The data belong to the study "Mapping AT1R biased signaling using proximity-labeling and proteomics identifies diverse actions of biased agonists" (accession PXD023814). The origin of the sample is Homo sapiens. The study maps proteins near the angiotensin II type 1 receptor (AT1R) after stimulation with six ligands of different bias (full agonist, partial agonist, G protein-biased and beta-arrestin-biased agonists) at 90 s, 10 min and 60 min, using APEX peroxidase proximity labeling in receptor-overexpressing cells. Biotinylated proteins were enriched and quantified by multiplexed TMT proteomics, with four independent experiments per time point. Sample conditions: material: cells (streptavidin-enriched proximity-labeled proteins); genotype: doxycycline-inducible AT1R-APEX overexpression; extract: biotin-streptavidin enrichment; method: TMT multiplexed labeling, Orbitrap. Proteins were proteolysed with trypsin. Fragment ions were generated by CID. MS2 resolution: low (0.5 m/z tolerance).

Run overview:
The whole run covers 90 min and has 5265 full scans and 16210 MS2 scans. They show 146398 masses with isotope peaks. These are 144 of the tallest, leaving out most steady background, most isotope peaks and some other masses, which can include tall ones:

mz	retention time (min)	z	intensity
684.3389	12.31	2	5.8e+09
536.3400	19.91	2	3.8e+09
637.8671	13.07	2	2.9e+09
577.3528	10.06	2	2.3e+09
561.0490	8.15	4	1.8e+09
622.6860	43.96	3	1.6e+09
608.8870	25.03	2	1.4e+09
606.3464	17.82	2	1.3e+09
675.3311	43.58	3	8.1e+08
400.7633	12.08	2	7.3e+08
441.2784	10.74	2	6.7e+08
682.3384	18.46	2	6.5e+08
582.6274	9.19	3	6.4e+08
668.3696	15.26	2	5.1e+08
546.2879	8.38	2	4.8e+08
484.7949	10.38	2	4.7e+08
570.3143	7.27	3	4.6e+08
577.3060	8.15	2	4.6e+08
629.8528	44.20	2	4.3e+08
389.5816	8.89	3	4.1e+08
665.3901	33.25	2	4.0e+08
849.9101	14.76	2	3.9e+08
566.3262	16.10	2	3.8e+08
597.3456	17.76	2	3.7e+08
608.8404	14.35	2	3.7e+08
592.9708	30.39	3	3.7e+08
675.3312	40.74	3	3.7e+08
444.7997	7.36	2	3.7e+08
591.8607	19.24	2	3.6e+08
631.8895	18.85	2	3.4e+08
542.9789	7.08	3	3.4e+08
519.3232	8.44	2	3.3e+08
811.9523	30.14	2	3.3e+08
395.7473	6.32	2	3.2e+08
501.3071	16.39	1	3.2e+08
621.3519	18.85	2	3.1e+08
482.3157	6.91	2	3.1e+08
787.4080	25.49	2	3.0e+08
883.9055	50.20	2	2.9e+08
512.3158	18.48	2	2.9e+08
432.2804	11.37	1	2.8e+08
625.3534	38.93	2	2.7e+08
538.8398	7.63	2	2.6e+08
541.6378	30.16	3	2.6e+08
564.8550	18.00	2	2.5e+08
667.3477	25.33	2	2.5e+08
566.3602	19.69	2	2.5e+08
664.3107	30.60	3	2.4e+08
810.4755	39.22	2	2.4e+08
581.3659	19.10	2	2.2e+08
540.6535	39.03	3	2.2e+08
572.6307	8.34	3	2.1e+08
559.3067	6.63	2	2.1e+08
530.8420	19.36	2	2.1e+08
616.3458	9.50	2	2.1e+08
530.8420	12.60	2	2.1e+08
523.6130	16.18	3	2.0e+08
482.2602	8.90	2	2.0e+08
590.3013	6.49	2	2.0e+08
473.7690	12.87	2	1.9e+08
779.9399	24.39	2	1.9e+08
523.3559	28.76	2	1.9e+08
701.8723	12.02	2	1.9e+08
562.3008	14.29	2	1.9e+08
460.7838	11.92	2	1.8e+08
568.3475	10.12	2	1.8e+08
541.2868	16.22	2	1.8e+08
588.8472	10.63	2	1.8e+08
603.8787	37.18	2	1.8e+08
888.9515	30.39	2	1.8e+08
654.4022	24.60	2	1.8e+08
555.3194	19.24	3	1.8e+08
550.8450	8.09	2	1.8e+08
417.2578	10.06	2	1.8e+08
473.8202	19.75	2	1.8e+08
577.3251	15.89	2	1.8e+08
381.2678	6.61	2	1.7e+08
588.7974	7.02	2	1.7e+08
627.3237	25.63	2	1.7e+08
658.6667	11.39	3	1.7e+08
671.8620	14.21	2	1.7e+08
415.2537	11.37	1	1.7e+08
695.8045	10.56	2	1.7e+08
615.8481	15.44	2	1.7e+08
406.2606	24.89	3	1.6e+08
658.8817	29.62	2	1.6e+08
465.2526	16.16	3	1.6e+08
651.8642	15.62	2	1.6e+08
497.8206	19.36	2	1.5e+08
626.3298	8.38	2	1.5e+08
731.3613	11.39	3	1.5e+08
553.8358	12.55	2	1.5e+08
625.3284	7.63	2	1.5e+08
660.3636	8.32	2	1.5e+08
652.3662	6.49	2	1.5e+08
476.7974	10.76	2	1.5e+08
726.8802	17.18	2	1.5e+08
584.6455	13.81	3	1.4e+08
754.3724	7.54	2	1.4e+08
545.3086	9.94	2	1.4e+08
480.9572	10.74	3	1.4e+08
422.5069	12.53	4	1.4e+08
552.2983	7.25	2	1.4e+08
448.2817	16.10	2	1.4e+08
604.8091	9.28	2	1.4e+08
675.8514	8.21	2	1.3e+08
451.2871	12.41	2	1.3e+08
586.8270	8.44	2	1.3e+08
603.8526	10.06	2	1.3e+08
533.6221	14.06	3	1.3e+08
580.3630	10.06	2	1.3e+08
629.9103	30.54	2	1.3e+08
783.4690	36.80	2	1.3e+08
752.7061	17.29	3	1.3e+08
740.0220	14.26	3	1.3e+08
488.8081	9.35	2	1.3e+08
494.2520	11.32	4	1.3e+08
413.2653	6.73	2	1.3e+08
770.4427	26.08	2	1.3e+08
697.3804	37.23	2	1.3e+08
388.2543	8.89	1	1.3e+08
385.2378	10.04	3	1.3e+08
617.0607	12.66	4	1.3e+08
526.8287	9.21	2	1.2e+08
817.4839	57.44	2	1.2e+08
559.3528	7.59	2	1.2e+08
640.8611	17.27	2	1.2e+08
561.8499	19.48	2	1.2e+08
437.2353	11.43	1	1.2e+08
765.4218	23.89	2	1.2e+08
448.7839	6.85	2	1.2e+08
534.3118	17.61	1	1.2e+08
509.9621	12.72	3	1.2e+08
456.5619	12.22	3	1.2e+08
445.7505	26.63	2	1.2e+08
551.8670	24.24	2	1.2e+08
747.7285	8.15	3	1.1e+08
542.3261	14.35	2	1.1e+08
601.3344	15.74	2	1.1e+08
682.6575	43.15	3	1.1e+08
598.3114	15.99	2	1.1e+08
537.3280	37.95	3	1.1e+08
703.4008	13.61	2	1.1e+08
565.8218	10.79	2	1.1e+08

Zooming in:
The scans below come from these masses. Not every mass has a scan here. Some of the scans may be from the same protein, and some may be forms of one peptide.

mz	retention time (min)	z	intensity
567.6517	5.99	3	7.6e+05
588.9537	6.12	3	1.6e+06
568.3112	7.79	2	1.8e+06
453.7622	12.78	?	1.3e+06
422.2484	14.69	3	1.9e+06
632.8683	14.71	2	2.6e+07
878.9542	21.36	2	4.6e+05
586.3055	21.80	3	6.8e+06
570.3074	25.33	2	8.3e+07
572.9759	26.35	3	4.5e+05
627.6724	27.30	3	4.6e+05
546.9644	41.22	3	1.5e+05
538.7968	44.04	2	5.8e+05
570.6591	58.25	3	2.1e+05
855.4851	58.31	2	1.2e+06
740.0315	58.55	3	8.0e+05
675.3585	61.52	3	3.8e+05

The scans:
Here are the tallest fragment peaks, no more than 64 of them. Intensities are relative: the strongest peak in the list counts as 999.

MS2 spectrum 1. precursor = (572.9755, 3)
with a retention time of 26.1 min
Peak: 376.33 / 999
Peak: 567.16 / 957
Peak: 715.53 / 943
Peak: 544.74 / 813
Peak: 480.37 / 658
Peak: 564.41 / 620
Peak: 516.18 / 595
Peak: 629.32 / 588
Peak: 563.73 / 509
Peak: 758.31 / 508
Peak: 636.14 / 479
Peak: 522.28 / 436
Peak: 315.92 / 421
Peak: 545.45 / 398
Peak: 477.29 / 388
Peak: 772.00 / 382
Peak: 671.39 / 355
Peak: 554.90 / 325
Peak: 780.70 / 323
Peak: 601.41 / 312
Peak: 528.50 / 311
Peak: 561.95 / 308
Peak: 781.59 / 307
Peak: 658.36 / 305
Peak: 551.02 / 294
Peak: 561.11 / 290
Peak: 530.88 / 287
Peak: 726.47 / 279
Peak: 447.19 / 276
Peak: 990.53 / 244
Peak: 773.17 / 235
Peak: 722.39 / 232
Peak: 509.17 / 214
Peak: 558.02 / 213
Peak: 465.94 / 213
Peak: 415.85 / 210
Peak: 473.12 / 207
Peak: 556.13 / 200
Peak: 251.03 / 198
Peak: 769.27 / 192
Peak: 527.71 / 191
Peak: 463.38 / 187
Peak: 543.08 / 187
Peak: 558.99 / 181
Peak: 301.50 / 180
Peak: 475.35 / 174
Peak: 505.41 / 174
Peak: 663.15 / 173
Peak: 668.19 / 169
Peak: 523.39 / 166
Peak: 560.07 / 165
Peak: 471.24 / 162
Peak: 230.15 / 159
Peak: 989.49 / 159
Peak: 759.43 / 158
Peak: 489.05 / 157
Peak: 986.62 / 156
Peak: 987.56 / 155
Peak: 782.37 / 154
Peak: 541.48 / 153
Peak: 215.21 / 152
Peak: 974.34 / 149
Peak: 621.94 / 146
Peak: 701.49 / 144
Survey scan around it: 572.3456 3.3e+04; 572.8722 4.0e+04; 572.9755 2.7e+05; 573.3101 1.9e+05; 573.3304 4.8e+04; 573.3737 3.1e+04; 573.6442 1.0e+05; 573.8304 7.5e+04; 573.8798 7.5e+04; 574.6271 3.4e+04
Interpreted peaks:
251.03	b2++
315.92	b3++
415.85	b5++
471.24	b6-H2O++
473.12	a2
480.37	b6++
516.18	y4
544.74	b7++ or y9++
567.16	p-H2O+++
601.41	b8++
629.32	y5
658.36	b9++
715.53	b10++
758.31	y6
759.43	y6 isotope
772.00	b11++
974.34	y8
Peptide call: (tmt)-RDELSEEINNLR
Match confidence: very high, 99%

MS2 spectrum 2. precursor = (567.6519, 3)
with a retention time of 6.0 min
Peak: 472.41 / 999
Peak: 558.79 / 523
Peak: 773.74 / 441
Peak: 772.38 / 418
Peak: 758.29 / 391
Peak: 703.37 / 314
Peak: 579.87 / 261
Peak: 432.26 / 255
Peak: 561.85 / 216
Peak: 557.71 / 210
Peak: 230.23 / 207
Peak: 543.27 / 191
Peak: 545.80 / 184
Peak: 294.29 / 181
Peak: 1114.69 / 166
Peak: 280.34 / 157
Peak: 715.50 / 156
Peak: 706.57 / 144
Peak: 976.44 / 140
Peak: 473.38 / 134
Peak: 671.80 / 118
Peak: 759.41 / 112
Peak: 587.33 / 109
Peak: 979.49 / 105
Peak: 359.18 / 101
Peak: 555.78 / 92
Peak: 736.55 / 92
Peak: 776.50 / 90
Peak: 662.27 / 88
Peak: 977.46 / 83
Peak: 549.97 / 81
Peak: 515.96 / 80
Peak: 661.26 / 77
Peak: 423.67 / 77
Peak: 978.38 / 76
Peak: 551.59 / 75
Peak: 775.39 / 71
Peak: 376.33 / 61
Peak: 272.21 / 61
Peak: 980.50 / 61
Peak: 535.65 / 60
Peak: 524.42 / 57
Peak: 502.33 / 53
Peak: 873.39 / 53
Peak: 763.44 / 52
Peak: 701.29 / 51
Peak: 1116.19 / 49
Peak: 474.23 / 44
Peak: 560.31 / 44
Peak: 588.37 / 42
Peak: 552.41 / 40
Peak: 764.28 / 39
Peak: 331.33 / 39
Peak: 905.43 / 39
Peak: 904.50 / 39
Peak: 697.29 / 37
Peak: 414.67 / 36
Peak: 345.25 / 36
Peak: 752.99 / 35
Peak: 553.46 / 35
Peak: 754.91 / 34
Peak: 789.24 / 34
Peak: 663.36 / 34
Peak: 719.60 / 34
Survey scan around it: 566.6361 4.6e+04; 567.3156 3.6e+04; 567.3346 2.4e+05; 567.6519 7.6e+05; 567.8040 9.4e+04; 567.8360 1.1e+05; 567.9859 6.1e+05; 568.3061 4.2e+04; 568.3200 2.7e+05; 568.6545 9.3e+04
Interpreted peaks:
294.29	b1++
359.18	y3
472.41	b5++
515.96	b6++
543.27	y5
557.71	y11++
561.85	p-H2O+++
579.87	b7++
587.33	b1
588.37	b1 isotope
671.80	b9++
706.57	b10-H2O++
715.50	b10++
758.29	y7
759.41	y7 isotope
873.39	y8
1114.69	y11
Peptide call: (tmt)-K(tmt)PSGDSQPSSPR
Match confidence: very high, 99%

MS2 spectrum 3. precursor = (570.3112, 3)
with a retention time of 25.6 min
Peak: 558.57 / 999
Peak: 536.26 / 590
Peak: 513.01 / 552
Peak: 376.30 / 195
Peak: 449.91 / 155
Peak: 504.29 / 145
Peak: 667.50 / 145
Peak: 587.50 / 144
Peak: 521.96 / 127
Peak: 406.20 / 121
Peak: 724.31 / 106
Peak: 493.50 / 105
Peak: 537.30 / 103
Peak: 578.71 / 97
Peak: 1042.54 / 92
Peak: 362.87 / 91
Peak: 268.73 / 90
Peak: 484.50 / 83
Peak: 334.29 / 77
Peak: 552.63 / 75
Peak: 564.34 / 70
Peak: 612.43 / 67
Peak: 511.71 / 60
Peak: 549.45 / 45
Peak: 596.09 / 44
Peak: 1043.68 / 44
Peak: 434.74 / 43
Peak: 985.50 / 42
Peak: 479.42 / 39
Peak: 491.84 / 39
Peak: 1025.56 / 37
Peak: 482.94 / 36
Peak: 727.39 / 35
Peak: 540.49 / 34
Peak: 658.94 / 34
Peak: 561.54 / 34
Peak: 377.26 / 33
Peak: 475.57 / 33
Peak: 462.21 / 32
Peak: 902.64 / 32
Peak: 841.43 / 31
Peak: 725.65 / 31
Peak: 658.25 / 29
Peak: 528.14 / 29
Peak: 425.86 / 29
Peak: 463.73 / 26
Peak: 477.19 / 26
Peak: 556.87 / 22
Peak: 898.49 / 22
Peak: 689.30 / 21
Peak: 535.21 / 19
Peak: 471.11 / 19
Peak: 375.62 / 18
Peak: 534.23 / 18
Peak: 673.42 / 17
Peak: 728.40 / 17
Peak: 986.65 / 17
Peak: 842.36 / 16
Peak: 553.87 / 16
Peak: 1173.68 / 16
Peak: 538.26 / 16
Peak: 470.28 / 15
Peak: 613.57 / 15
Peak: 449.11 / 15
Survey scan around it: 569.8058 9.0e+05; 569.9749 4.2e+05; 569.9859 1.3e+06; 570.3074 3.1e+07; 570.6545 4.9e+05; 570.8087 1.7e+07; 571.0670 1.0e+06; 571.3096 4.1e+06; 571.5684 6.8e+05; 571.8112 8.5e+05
Interpreted peaks:
268.73	y2++
334.29	y3++
362.87	y4++
376.30	y1
377.26	y1 isotope
406.20	y5++
434.74	y6++
449.91	b7++
484.50	b8-H2O++
491.84	y7++
493.50	b8++
513.01	b9-H2O++
521.96	b9++
536.26	y2
537.30	y2 isotope
549.45	y8++
587.50	b10++
612.43	b4
613.57	b4 isotope
658.25	b11-H2O++
667.50	b11++
724.31	y4
727.39	b5
728.40	b5 isotope
841.43	b6
842.36	b6 isotope
898.49	b7
985.50	b8
986.65	b8 isotope
1025.56	b9-NH3
1042.54	b9
1043.68	b9 isotope
Peptide call: (tmt)-ALVVDNGSGMC(cam)K(tmt)
Match confidence: very high, 99%

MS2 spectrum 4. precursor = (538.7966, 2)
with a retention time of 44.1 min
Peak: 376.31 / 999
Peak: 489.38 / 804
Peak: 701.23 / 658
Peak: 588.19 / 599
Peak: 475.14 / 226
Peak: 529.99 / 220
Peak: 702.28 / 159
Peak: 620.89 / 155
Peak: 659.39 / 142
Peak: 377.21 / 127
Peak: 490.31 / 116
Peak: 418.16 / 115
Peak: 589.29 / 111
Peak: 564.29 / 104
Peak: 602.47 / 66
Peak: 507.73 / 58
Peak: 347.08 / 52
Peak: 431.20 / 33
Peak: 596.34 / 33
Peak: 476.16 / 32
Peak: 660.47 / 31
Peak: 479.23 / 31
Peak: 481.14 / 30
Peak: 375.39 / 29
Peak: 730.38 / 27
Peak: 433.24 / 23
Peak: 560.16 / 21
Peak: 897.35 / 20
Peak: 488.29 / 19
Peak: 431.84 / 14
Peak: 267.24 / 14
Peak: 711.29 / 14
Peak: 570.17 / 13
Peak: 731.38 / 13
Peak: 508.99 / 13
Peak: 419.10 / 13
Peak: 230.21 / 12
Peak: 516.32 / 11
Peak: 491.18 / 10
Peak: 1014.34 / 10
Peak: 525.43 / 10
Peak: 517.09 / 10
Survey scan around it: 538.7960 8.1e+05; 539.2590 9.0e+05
Interpreted peaks:
376.31	y1
377.21	y1 isotope
418.16	b3
419.10	b3 isotope
475.14	b4
476.16	b4 isotope
489.38	y2
490.31	y2 isotope
529.99	p-H2O++
560.16	a5
588.19	b5
589.29	b5 isotope
602.47	y3
659.39	y4
660.47	y4 isotope
701.23	b6
702.28	b6 isotope
Peptide call: (ac)-MEDGLIK(tmt)
Match confidence: high, 95%

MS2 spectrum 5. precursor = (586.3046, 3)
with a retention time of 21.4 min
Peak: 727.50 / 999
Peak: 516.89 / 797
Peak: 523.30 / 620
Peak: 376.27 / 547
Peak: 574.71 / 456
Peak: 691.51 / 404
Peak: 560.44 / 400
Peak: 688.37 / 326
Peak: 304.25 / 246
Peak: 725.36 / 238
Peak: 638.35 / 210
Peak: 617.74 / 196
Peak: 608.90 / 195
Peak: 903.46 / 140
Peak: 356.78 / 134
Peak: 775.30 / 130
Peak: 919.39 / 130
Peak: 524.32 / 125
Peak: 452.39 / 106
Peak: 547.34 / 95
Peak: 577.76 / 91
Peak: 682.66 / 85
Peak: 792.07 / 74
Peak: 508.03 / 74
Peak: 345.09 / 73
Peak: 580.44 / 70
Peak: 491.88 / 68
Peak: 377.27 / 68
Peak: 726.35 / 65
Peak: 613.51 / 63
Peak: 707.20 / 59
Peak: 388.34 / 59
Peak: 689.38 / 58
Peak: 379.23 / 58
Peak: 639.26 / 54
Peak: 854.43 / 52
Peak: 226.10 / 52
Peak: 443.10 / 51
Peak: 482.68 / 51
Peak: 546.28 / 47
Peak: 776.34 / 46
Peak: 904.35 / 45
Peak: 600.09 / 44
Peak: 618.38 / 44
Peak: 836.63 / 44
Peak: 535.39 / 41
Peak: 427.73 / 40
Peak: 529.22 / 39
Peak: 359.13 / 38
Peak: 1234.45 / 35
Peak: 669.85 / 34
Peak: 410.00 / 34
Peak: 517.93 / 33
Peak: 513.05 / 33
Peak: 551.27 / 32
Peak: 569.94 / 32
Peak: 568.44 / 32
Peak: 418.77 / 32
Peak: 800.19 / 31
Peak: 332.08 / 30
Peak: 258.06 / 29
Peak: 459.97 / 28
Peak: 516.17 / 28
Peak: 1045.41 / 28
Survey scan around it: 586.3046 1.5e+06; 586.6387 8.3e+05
Interpreted peaks:
345.09	b1
376.27	y1
377.27	y1 isotope
379.23	b5-H2O++
388.34	b5++
427.73	y5++
452.39	b6++
491.88	y6++
516.89	b7++
523.30	y2
524.32	y2 isotope
535.39	y7++
547.34	a3
551.27	b8-H2O++
560.44	b8++
608.90	b9-H2O++
617.74	b9++
638.35	y3
639.26	y3 isotope
688.37	b4
689.38	b4 isotope
691.51	b10++
725.36	y4
726.35	y4 isotope
775.30	b5
776.34	b5 isotope
854.43	y5
903.46	b6
904.35	b6 isotope
1234.45	b9
Peptide call: (tmt)-DTELSQESDFK(tmt)
Match confidence: very high, 99%

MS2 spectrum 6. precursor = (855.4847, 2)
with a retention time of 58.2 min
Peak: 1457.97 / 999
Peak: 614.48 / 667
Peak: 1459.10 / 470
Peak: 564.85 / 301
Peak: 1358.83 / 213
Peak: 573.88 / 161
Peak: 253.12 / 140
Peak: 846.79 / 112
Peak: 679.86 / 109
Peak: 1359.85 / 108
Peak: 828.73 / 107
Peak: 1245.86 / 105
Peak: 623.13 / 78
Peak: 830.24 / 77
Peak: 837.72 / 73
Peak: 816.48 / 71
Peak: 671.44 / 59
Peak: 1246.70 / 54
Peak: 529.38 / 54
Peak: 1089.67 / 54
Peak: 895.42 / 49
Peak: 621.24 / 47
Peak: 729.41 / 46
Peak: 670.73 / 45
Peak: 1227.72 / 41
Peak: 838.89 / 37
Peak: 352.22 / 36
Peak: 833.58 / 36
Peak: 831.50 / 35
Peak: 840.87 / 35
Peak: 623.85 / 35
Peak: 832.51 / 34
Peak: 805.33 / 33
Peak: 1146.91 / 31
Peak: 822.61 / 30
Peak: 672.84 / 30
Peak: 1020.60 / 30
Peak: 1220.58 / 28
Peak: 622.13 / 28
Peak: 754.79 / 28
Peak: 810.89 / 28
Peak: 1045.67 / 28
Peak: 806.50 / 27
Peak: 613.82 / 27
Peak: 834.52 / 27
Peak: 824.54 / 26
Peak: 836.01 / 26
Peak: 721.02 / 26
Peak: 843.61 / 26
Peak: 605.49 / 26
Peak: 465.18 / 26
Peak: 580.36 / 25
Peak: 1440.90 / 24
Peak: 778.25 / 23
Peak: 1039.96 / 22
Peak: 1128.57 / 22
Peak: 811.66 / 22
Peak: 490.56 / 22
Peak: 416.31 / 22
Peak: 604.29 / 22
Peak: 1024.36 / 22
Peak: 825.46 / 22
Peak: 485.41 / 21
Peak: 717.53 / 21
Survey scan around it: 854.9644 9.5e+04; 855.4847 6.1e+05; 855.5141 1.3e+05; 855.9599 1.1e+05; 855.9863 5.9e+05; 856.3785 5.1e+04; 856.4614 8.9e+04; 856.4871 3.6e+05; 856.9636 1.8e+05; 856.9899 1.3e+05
Interpreted peaks:
253.12	y2
352.22	y3
416.31	b2
465.18	y4
529.38	b3
564.85	y5
717.53	b5
846.79	p-H2O++
1045.67	b8
1128.57	b9-H2O
1227.72	b10-H2O
1245.86	b10
1246.70	b10 isotope
1358.83	b11
1359.85	b11 isotope
1440.90	b12-NH3
1457.97	b12
1459.10	b12 isotope
Peptide call: (tmt)-DALSTLTNTVIVPH
Match confidence: very high, 99%

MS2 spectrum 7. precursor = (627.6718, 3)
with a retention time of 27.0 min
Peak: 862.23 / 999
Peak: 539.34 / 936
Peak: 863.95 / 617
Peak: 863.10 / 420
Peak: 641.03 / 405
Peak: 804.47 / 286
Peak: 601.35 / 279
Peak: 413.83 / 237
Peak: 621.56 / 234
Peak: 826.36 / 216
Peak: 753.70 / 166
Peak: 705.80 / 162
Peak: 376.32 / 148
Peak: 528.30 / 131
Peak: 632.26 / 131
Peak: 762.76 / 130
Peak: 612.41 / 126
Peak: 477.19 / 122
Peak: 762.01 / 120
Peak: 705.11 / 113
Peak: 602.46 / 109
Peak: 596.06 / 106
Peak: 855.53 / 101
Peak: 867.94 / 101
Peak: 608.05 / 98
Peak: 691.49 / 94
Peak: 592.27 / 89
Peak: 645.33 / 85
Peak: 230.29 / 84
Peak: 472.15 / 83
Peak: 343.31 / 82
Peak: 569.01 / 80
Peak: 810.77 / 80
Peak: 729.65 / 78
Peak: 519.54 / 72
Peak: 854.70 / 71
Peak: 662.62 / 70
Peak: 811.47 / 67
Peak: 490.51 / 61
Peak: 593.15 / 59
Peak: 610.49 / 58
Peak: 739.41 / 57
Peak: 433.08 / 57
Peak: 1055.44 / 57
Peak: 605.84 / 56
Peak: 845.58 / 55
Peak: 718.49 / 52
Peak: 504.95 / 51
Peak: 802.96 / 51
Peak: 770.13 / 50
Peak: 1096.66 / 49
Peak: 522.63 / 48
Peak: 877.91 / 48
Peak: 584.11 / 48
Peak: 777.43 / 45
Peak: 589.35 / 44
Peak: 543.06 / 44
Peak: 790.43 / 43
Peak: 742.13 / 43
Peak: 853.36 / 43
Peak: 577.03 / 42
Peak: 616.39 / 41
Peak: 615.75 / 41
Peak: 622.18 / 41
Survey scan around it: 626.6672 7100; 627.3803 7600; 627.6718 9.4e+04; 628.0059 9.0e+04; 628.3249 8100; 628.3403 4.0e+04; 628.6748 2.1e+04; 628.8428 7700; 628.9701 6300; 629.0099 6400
Interpreted peaks:
343.31	b1
376.32	y1
472.15	b2
539.34	b7++
577.03	y8++
592.27	y3
596.06	b8++
601.35	b3
602.46	b3 isotope
641.03	y9++
645.33	b9++
691.49	y4
705.80	y10++
753.70	b11++
770.13	y11++
804.47	y5
826.36	b5-NH3
Peptide call: (tmt)-LEEQNPDIVSEK(tmt) and a sodium ion in place of a proton (+21.982 Da), position not fixed by the fragments
Match confidence: high, 90%

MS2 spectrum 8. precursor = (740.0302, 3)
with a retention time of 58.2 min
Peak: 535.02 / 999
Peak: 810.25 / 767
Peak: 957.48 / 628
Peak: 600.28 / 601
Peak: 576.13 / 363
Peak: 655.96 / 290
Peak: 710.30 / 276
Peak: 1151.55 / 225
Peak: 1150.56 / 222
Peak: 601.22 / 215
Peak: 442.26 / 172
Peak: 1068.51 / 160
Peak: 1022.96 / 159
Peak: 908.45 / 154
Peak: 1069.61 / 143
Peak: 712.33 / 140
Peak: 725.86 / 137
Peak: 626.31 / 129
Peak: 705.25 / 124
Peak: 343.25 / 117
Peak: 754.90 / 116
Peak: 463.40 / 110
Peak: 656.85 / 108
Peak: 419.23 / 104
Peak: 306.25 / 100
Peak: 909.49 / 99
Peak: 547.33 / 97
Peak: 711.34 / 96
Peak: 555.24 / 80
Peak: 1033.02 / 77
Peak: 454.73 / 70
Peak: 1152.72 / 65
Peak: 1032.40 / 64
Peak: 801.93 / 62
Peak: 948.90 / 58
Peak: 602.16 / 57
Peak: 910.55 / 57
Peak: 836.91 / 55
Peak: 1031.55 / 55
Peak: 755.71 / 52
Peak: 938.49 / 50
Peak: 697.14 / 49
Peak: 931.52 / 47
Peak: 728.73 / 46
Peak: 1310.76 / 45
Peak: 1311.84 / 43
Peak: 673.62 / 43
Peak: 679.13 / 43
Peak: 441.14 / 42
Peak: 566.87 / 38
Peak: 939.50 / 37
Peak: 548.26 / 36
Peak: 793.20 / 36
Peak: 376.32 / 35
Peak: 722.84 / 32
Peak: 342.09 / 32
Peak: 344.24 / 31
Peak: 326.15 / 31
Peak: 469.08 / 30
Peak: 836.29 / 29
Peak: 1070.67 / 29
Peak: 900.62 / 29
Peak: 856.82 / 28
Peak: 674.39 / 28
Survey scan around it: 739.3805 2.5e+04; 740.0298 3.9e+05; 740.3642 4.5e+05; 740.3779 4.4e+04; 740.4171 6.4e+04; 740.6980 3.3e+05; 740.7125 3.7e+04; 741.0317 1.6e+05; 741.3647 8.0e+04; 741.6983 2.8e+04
Interpreted peaks:
306.25	y2
343.25	b1
419.23	y3
535.02	b7++
547.33	y4
548.26	y4 isotope
566.87	y9-H2O++
576.13	y9++
600.28	b3
601.22	b3 isotope
655.96	y10++
705.25	b10++
710.30	y5
711.34	y5 isotope
754.90	b11++
810.25	y13++
836.29	b12++
900.62	b13++
908.45	b6
909.49	b6 isotope
1022.96	b15++
1068.51	b7
1150.56	y9
Peptide call: (tmt)-LPC(cam)PPNC(cam)PDEVYQLMR
Match confidence: very high, 99%

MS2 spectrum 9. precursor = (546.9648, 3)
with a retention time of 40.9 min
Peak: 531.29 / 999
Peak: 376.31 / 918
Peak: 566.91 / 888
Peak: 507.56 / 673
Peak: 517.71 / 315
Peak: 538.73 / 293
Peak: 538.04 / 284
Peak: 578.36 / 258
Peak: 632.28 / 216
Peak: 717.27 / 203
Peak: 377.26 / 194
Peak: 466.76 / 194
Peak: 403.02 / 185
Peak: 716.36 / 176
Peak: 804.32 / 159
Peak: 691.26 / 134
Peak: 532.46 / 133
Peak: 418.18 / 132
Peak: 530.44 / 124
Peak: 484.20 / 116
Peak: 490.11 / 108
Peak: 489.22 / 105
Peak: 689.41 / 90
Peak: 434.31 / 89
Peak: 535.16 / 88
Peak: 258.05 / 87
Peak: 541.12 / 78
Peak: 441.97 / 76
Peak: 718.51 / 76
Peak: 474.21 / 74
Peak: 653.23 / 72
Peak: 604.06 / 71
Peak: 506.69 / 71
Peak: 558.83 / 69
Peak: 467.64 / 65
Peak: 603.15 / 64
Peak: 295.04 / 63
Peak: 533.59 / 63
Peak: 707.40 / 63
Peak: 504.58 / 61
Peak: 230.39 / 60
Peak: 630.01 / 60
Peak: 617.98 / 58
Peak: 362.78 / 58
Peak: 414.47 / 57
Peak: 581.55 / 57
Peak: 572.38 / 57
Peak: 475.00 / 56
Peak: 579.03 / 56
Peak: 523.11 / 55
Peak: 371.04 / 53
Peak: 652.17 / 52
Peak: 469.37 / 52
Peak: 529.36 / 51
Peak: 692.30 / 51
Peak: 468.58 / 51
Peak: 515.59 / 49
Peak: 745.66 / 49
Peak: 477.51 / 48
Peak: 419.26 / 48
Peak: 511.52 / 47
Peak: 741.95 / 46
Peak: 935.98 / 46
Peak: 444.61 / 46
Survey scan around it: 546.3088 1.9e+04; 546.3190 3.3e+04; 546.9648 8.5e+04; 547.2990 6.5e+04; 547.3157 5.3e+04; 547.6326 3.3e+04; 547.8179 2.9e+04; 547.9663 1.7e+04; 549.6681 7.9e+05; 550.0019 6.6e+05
Interpreted peaks:
376.31	y1
377.26	y1 isotope
403.02	b5++
418.18	y5++
466.76	b6++
489.22	y2-H2O
507.56	y2
531.29	y7++ or b7++
566.91	b8++
578.36	y3 or b3
632.28	b9++
689.41	y4-H2O
691.26	b4
692.30	b4 isotope
707.40	y4
804.32	b5
Peptide call: (tmt)-C(cam)GMILQEAMK(tmt)
Match confidence: very high, 99%

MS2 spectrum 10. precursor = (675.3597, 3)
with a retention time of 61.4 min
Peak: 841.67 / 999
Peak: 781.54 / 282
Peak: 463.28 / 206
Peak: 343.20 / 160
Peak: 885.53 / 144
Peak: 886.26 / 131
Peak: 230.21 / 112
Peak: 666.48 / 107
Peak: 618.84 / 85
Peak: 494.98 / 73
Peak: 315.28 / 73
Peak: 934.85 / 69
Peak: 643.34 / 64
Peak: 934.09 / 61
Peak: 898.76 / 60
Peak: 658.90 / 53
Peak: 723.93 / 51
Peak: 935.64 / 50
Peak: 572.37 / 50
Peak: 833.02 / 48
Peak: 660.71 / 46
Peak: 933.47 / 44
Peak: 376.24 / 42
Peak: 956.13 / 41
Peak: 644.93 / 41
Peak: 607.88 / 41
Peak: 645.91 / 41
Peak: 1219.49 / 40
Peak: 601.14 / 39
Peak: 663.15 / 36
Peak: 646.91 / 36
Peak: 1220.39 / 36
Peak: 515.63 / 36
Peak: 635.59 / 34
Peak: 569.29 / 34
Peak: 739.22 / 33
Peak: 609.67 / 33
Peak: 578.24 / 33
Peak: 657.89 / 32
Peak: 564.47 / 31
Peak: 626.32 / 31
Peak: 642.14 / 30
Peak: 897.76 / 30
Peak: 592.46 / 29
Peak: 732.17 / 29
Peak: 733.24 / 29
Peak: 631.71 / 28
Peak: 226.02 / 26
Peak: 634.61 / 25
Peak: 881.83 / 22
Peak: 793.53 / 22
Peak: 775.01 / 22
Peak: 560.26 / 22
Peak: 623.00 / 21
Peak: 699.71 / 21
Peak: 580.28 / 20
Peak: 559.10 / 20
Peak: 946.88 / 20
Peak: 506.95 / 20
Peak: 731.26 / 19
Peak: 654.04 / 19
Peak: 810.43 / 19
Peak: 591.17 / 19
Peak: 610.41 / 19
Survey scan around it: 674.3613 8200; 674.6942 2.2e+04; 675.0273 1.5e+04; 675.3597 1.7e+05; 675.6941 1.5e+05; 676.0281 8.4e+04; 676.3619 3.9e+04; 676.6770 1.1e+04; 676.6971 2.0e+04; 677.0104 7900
Interpreted peaks:
315.28	a1
343.20	b1
376.24	y1
463.28	y2
560.26	y3-H2O
578.24	y3
607.88	y8++
626.32	b3
643.34	y9++
723.93	b10++
781.54	b11++
810.43	b5
841.67	y12++
Peptide call: (tmt)-IPWIAPEC(cam)VEDSK(tmt) plus a sodium ion in place of a proton (+21.982 Da), site not determined
Match confidence: high, 90%

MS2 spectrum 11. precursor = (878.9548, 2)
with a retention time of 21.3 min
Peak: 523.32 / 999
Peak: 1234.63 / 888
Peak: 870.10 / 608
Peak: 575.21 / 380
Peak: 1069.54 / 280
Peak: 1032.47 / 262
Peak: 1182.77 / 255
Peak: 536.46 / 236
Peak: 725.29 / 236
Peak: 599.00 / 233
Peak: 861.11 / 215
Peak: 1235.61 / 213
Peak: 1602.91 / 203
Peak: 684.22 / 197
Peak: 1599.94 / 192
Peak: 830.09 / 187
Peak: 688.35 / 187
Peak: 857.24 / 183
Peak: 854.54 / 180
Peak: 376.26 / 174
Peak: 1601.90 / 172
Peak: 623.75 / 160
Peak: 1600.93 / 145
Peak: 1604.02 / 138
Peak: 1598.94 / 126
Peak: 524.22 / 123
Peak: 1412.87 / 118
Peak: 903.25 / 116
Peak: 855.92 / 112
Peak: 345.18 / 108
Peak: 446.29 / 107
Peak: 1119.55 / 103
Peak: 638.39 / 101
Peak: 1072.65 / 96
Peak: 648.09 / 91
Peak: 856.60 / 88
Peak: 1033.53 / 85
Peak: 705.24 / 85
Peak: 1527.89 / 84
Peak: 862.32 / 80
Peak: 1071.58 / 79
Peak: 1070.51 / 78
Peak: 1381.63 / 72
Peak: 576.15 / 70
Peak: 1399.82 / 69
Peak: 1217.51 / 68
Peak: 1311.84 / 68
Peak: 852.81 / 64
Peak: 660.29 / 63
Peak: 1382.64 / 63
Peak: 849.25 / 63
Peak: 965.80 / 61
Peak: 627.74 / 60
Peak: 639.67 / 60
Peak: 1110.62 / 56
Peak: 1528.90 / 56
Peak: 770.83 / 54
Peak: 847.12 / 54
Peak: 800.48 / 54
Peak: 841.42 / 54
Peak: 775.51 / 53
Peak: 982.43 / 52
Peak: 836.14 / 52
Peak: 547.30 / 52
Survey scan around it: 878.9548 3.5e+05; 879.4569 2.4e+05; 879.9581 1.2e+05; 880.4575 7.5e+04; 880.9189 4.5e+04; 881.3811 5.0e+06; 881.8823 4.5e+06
The same neutral mass as scan 5, in a different charge state and at about the same time. Shared peaks include scan 5's b4, b5, b9, y1, y2, y3, y4 and y5.
Interpreted peaks:
345.18	b1
376.26	y1
446.29	b2
523.32	y2
524.22	y2 isotope
547.30	a3
575.21	b3
576.15	b3 isotope
638.39	y3
660.29	a4
688.35	b4
725.29	y4
775.51	b5
854.54	y5
870.10	p-H2O++
982.43	y6
1032.47	b7
1033.53	b7 isotope
1069.54	y7
1070.51	y7 isotope
1119.55	b8
1182.77	y8
1217.51	b9-NH3
1234.63	b9
1235.61	b9 isotope
1381.63	b10
1382.64	b10 isotope
1412.87	y10
Peptide call: (tmt)-DTELSQESDFK(tmt)
Match confidence: very high, 99%

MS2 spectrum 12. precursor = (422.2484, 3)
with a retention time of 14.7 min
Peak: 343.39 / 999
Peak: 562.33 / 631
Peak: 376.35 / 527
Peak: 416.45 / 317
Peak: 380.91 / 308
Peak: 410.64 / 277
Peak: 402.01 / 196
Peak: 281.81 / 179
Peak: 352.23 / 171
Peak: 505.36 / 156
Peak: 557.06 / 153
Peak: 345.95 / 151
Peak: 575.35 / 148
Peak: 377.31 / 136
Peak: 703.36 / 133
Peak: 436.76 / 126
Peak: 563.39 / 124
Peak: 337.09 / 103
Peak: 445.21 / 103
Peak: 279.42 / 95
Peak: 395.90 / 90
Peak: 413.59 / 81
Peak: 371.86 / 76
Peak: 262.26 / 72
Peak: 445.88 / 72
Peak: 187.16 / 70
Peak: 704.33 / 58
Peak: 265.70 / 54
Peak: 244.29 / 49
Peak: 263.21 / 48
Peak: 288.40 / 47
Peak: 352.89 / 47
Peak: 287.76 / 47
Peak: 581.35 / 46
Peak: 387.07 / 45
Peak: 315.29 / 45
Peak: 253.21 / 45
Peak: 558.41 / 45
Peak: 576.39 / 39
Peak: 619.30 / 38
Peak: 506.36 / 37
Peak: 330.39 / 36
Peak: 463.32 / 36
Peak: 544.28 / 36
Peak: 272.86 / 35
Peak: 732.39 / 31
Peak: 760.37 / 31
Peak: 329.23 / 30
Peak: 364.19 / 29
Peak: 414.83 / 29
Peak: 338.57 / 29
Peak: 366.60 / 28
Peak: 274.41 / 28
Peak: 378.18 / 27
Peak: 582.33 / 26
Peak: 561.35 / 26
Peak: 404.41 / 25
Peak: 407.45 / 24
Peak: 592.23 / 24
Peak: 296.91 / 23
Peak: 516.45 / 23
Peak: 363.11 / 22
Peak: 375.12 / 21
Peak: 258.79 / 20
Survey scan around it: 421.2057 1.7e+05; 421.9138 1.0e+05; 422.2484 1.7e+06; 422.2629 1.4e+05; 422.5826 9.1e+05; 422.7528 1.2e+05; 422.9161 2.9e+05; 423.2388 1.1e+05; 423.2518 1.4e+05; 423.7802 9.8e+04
Interpreted peaks:
281.81	y3++
343.39	b4-H2O++
345.95	y4++
352.23	b4++
376.35	y1
380.91	b5++
416.45	p-H2O+++
445.21	b6++ or y6++
505.36	y2
506.36	y2 isotope
562.33	y3
563.39	y3 isotope
575.35	b3
576.39	b3 isotope
703.36	b4
704.33	b4 isotope
760.37	b5
Peptide call: (tmt)-FPTQGEK(tmt)
Match confidence: very high, 99%

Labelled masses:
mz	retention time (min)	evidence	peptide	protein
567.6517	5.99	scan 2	(tmt)-K(tmt)PSGDSQPSSPR	ARHGAP39
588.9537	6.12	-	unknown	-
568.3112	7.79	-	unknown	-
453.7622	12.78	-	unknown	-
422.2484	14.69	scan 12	(tmt)-FPTQGEK(tmt)	PI4KA (or a close relative)
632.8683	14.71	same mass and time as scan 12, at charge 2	(tmt)-FPTQGEK(tmt)	PI4KA (or a close relative)
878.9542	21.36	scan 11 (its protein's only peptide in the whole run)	(tmt)-DTELSQESDFK(tmt)	AKAP5 (rests on one peptide)
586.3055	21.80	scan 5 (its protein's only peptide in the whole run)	(tmt)-DTELSQESDFK(tmt)	AKAP5 (rests on one peptide)
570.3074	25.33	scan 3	(tmt)-ALVVDNGSGMC(cam)K(tmt)	ACTB (or a close relative)
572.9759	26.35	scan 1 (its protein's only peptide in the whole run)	(tmt)-RDELSEEINNLR	PEG10 (rests on one peptide)
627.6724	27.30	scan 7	(tmt)-LEEQNPDIVSEK(tmt) plus a sodium ion in place of a proton (+21.982 Da), site not determined	JAK1
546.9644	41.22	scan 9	(tmt)-C(cam)GMILQEAMK(tmt)	PI4KA
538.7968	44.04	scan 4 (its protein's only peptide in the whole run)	(ac)-MEDGLIK(tmt)	DPYSL3 (or a close relative) (rests on one peptide)
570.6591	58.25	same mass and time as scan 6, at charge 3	(tmt)-DALSTLTNTVIVPH	PKP4
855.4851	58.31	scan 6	(tmt)-DALSTLTNTVIVPH	PKP4
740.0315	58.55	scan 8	(tmt)-LPC(cam)PPNC(cam)PDEVYQLMR	JAK1
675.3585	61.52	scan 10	(tmt)-IPWIAPEC(cam)VEDSK(tmt) plus a sodium ion in place of a proton (+21.982 Da), site not determined	JAK1

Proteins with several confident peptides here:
- Scans 7, 8 and 10: 3 peptides of Tyrosine-protein kinase JAK1 (JAK1, P23458). These scans cover residues 756-768, 848-859 and 1114-1129 of its 1154 residues.
- Scans 9 and 12: 2 peptides of Phosphatidylinositol 4-kinase alpha (PI4KA, P42356). These scans cover residues 1061-1070 and 1392-1398 of its 2102 residues. 1 of the peptides could also come from a close relative.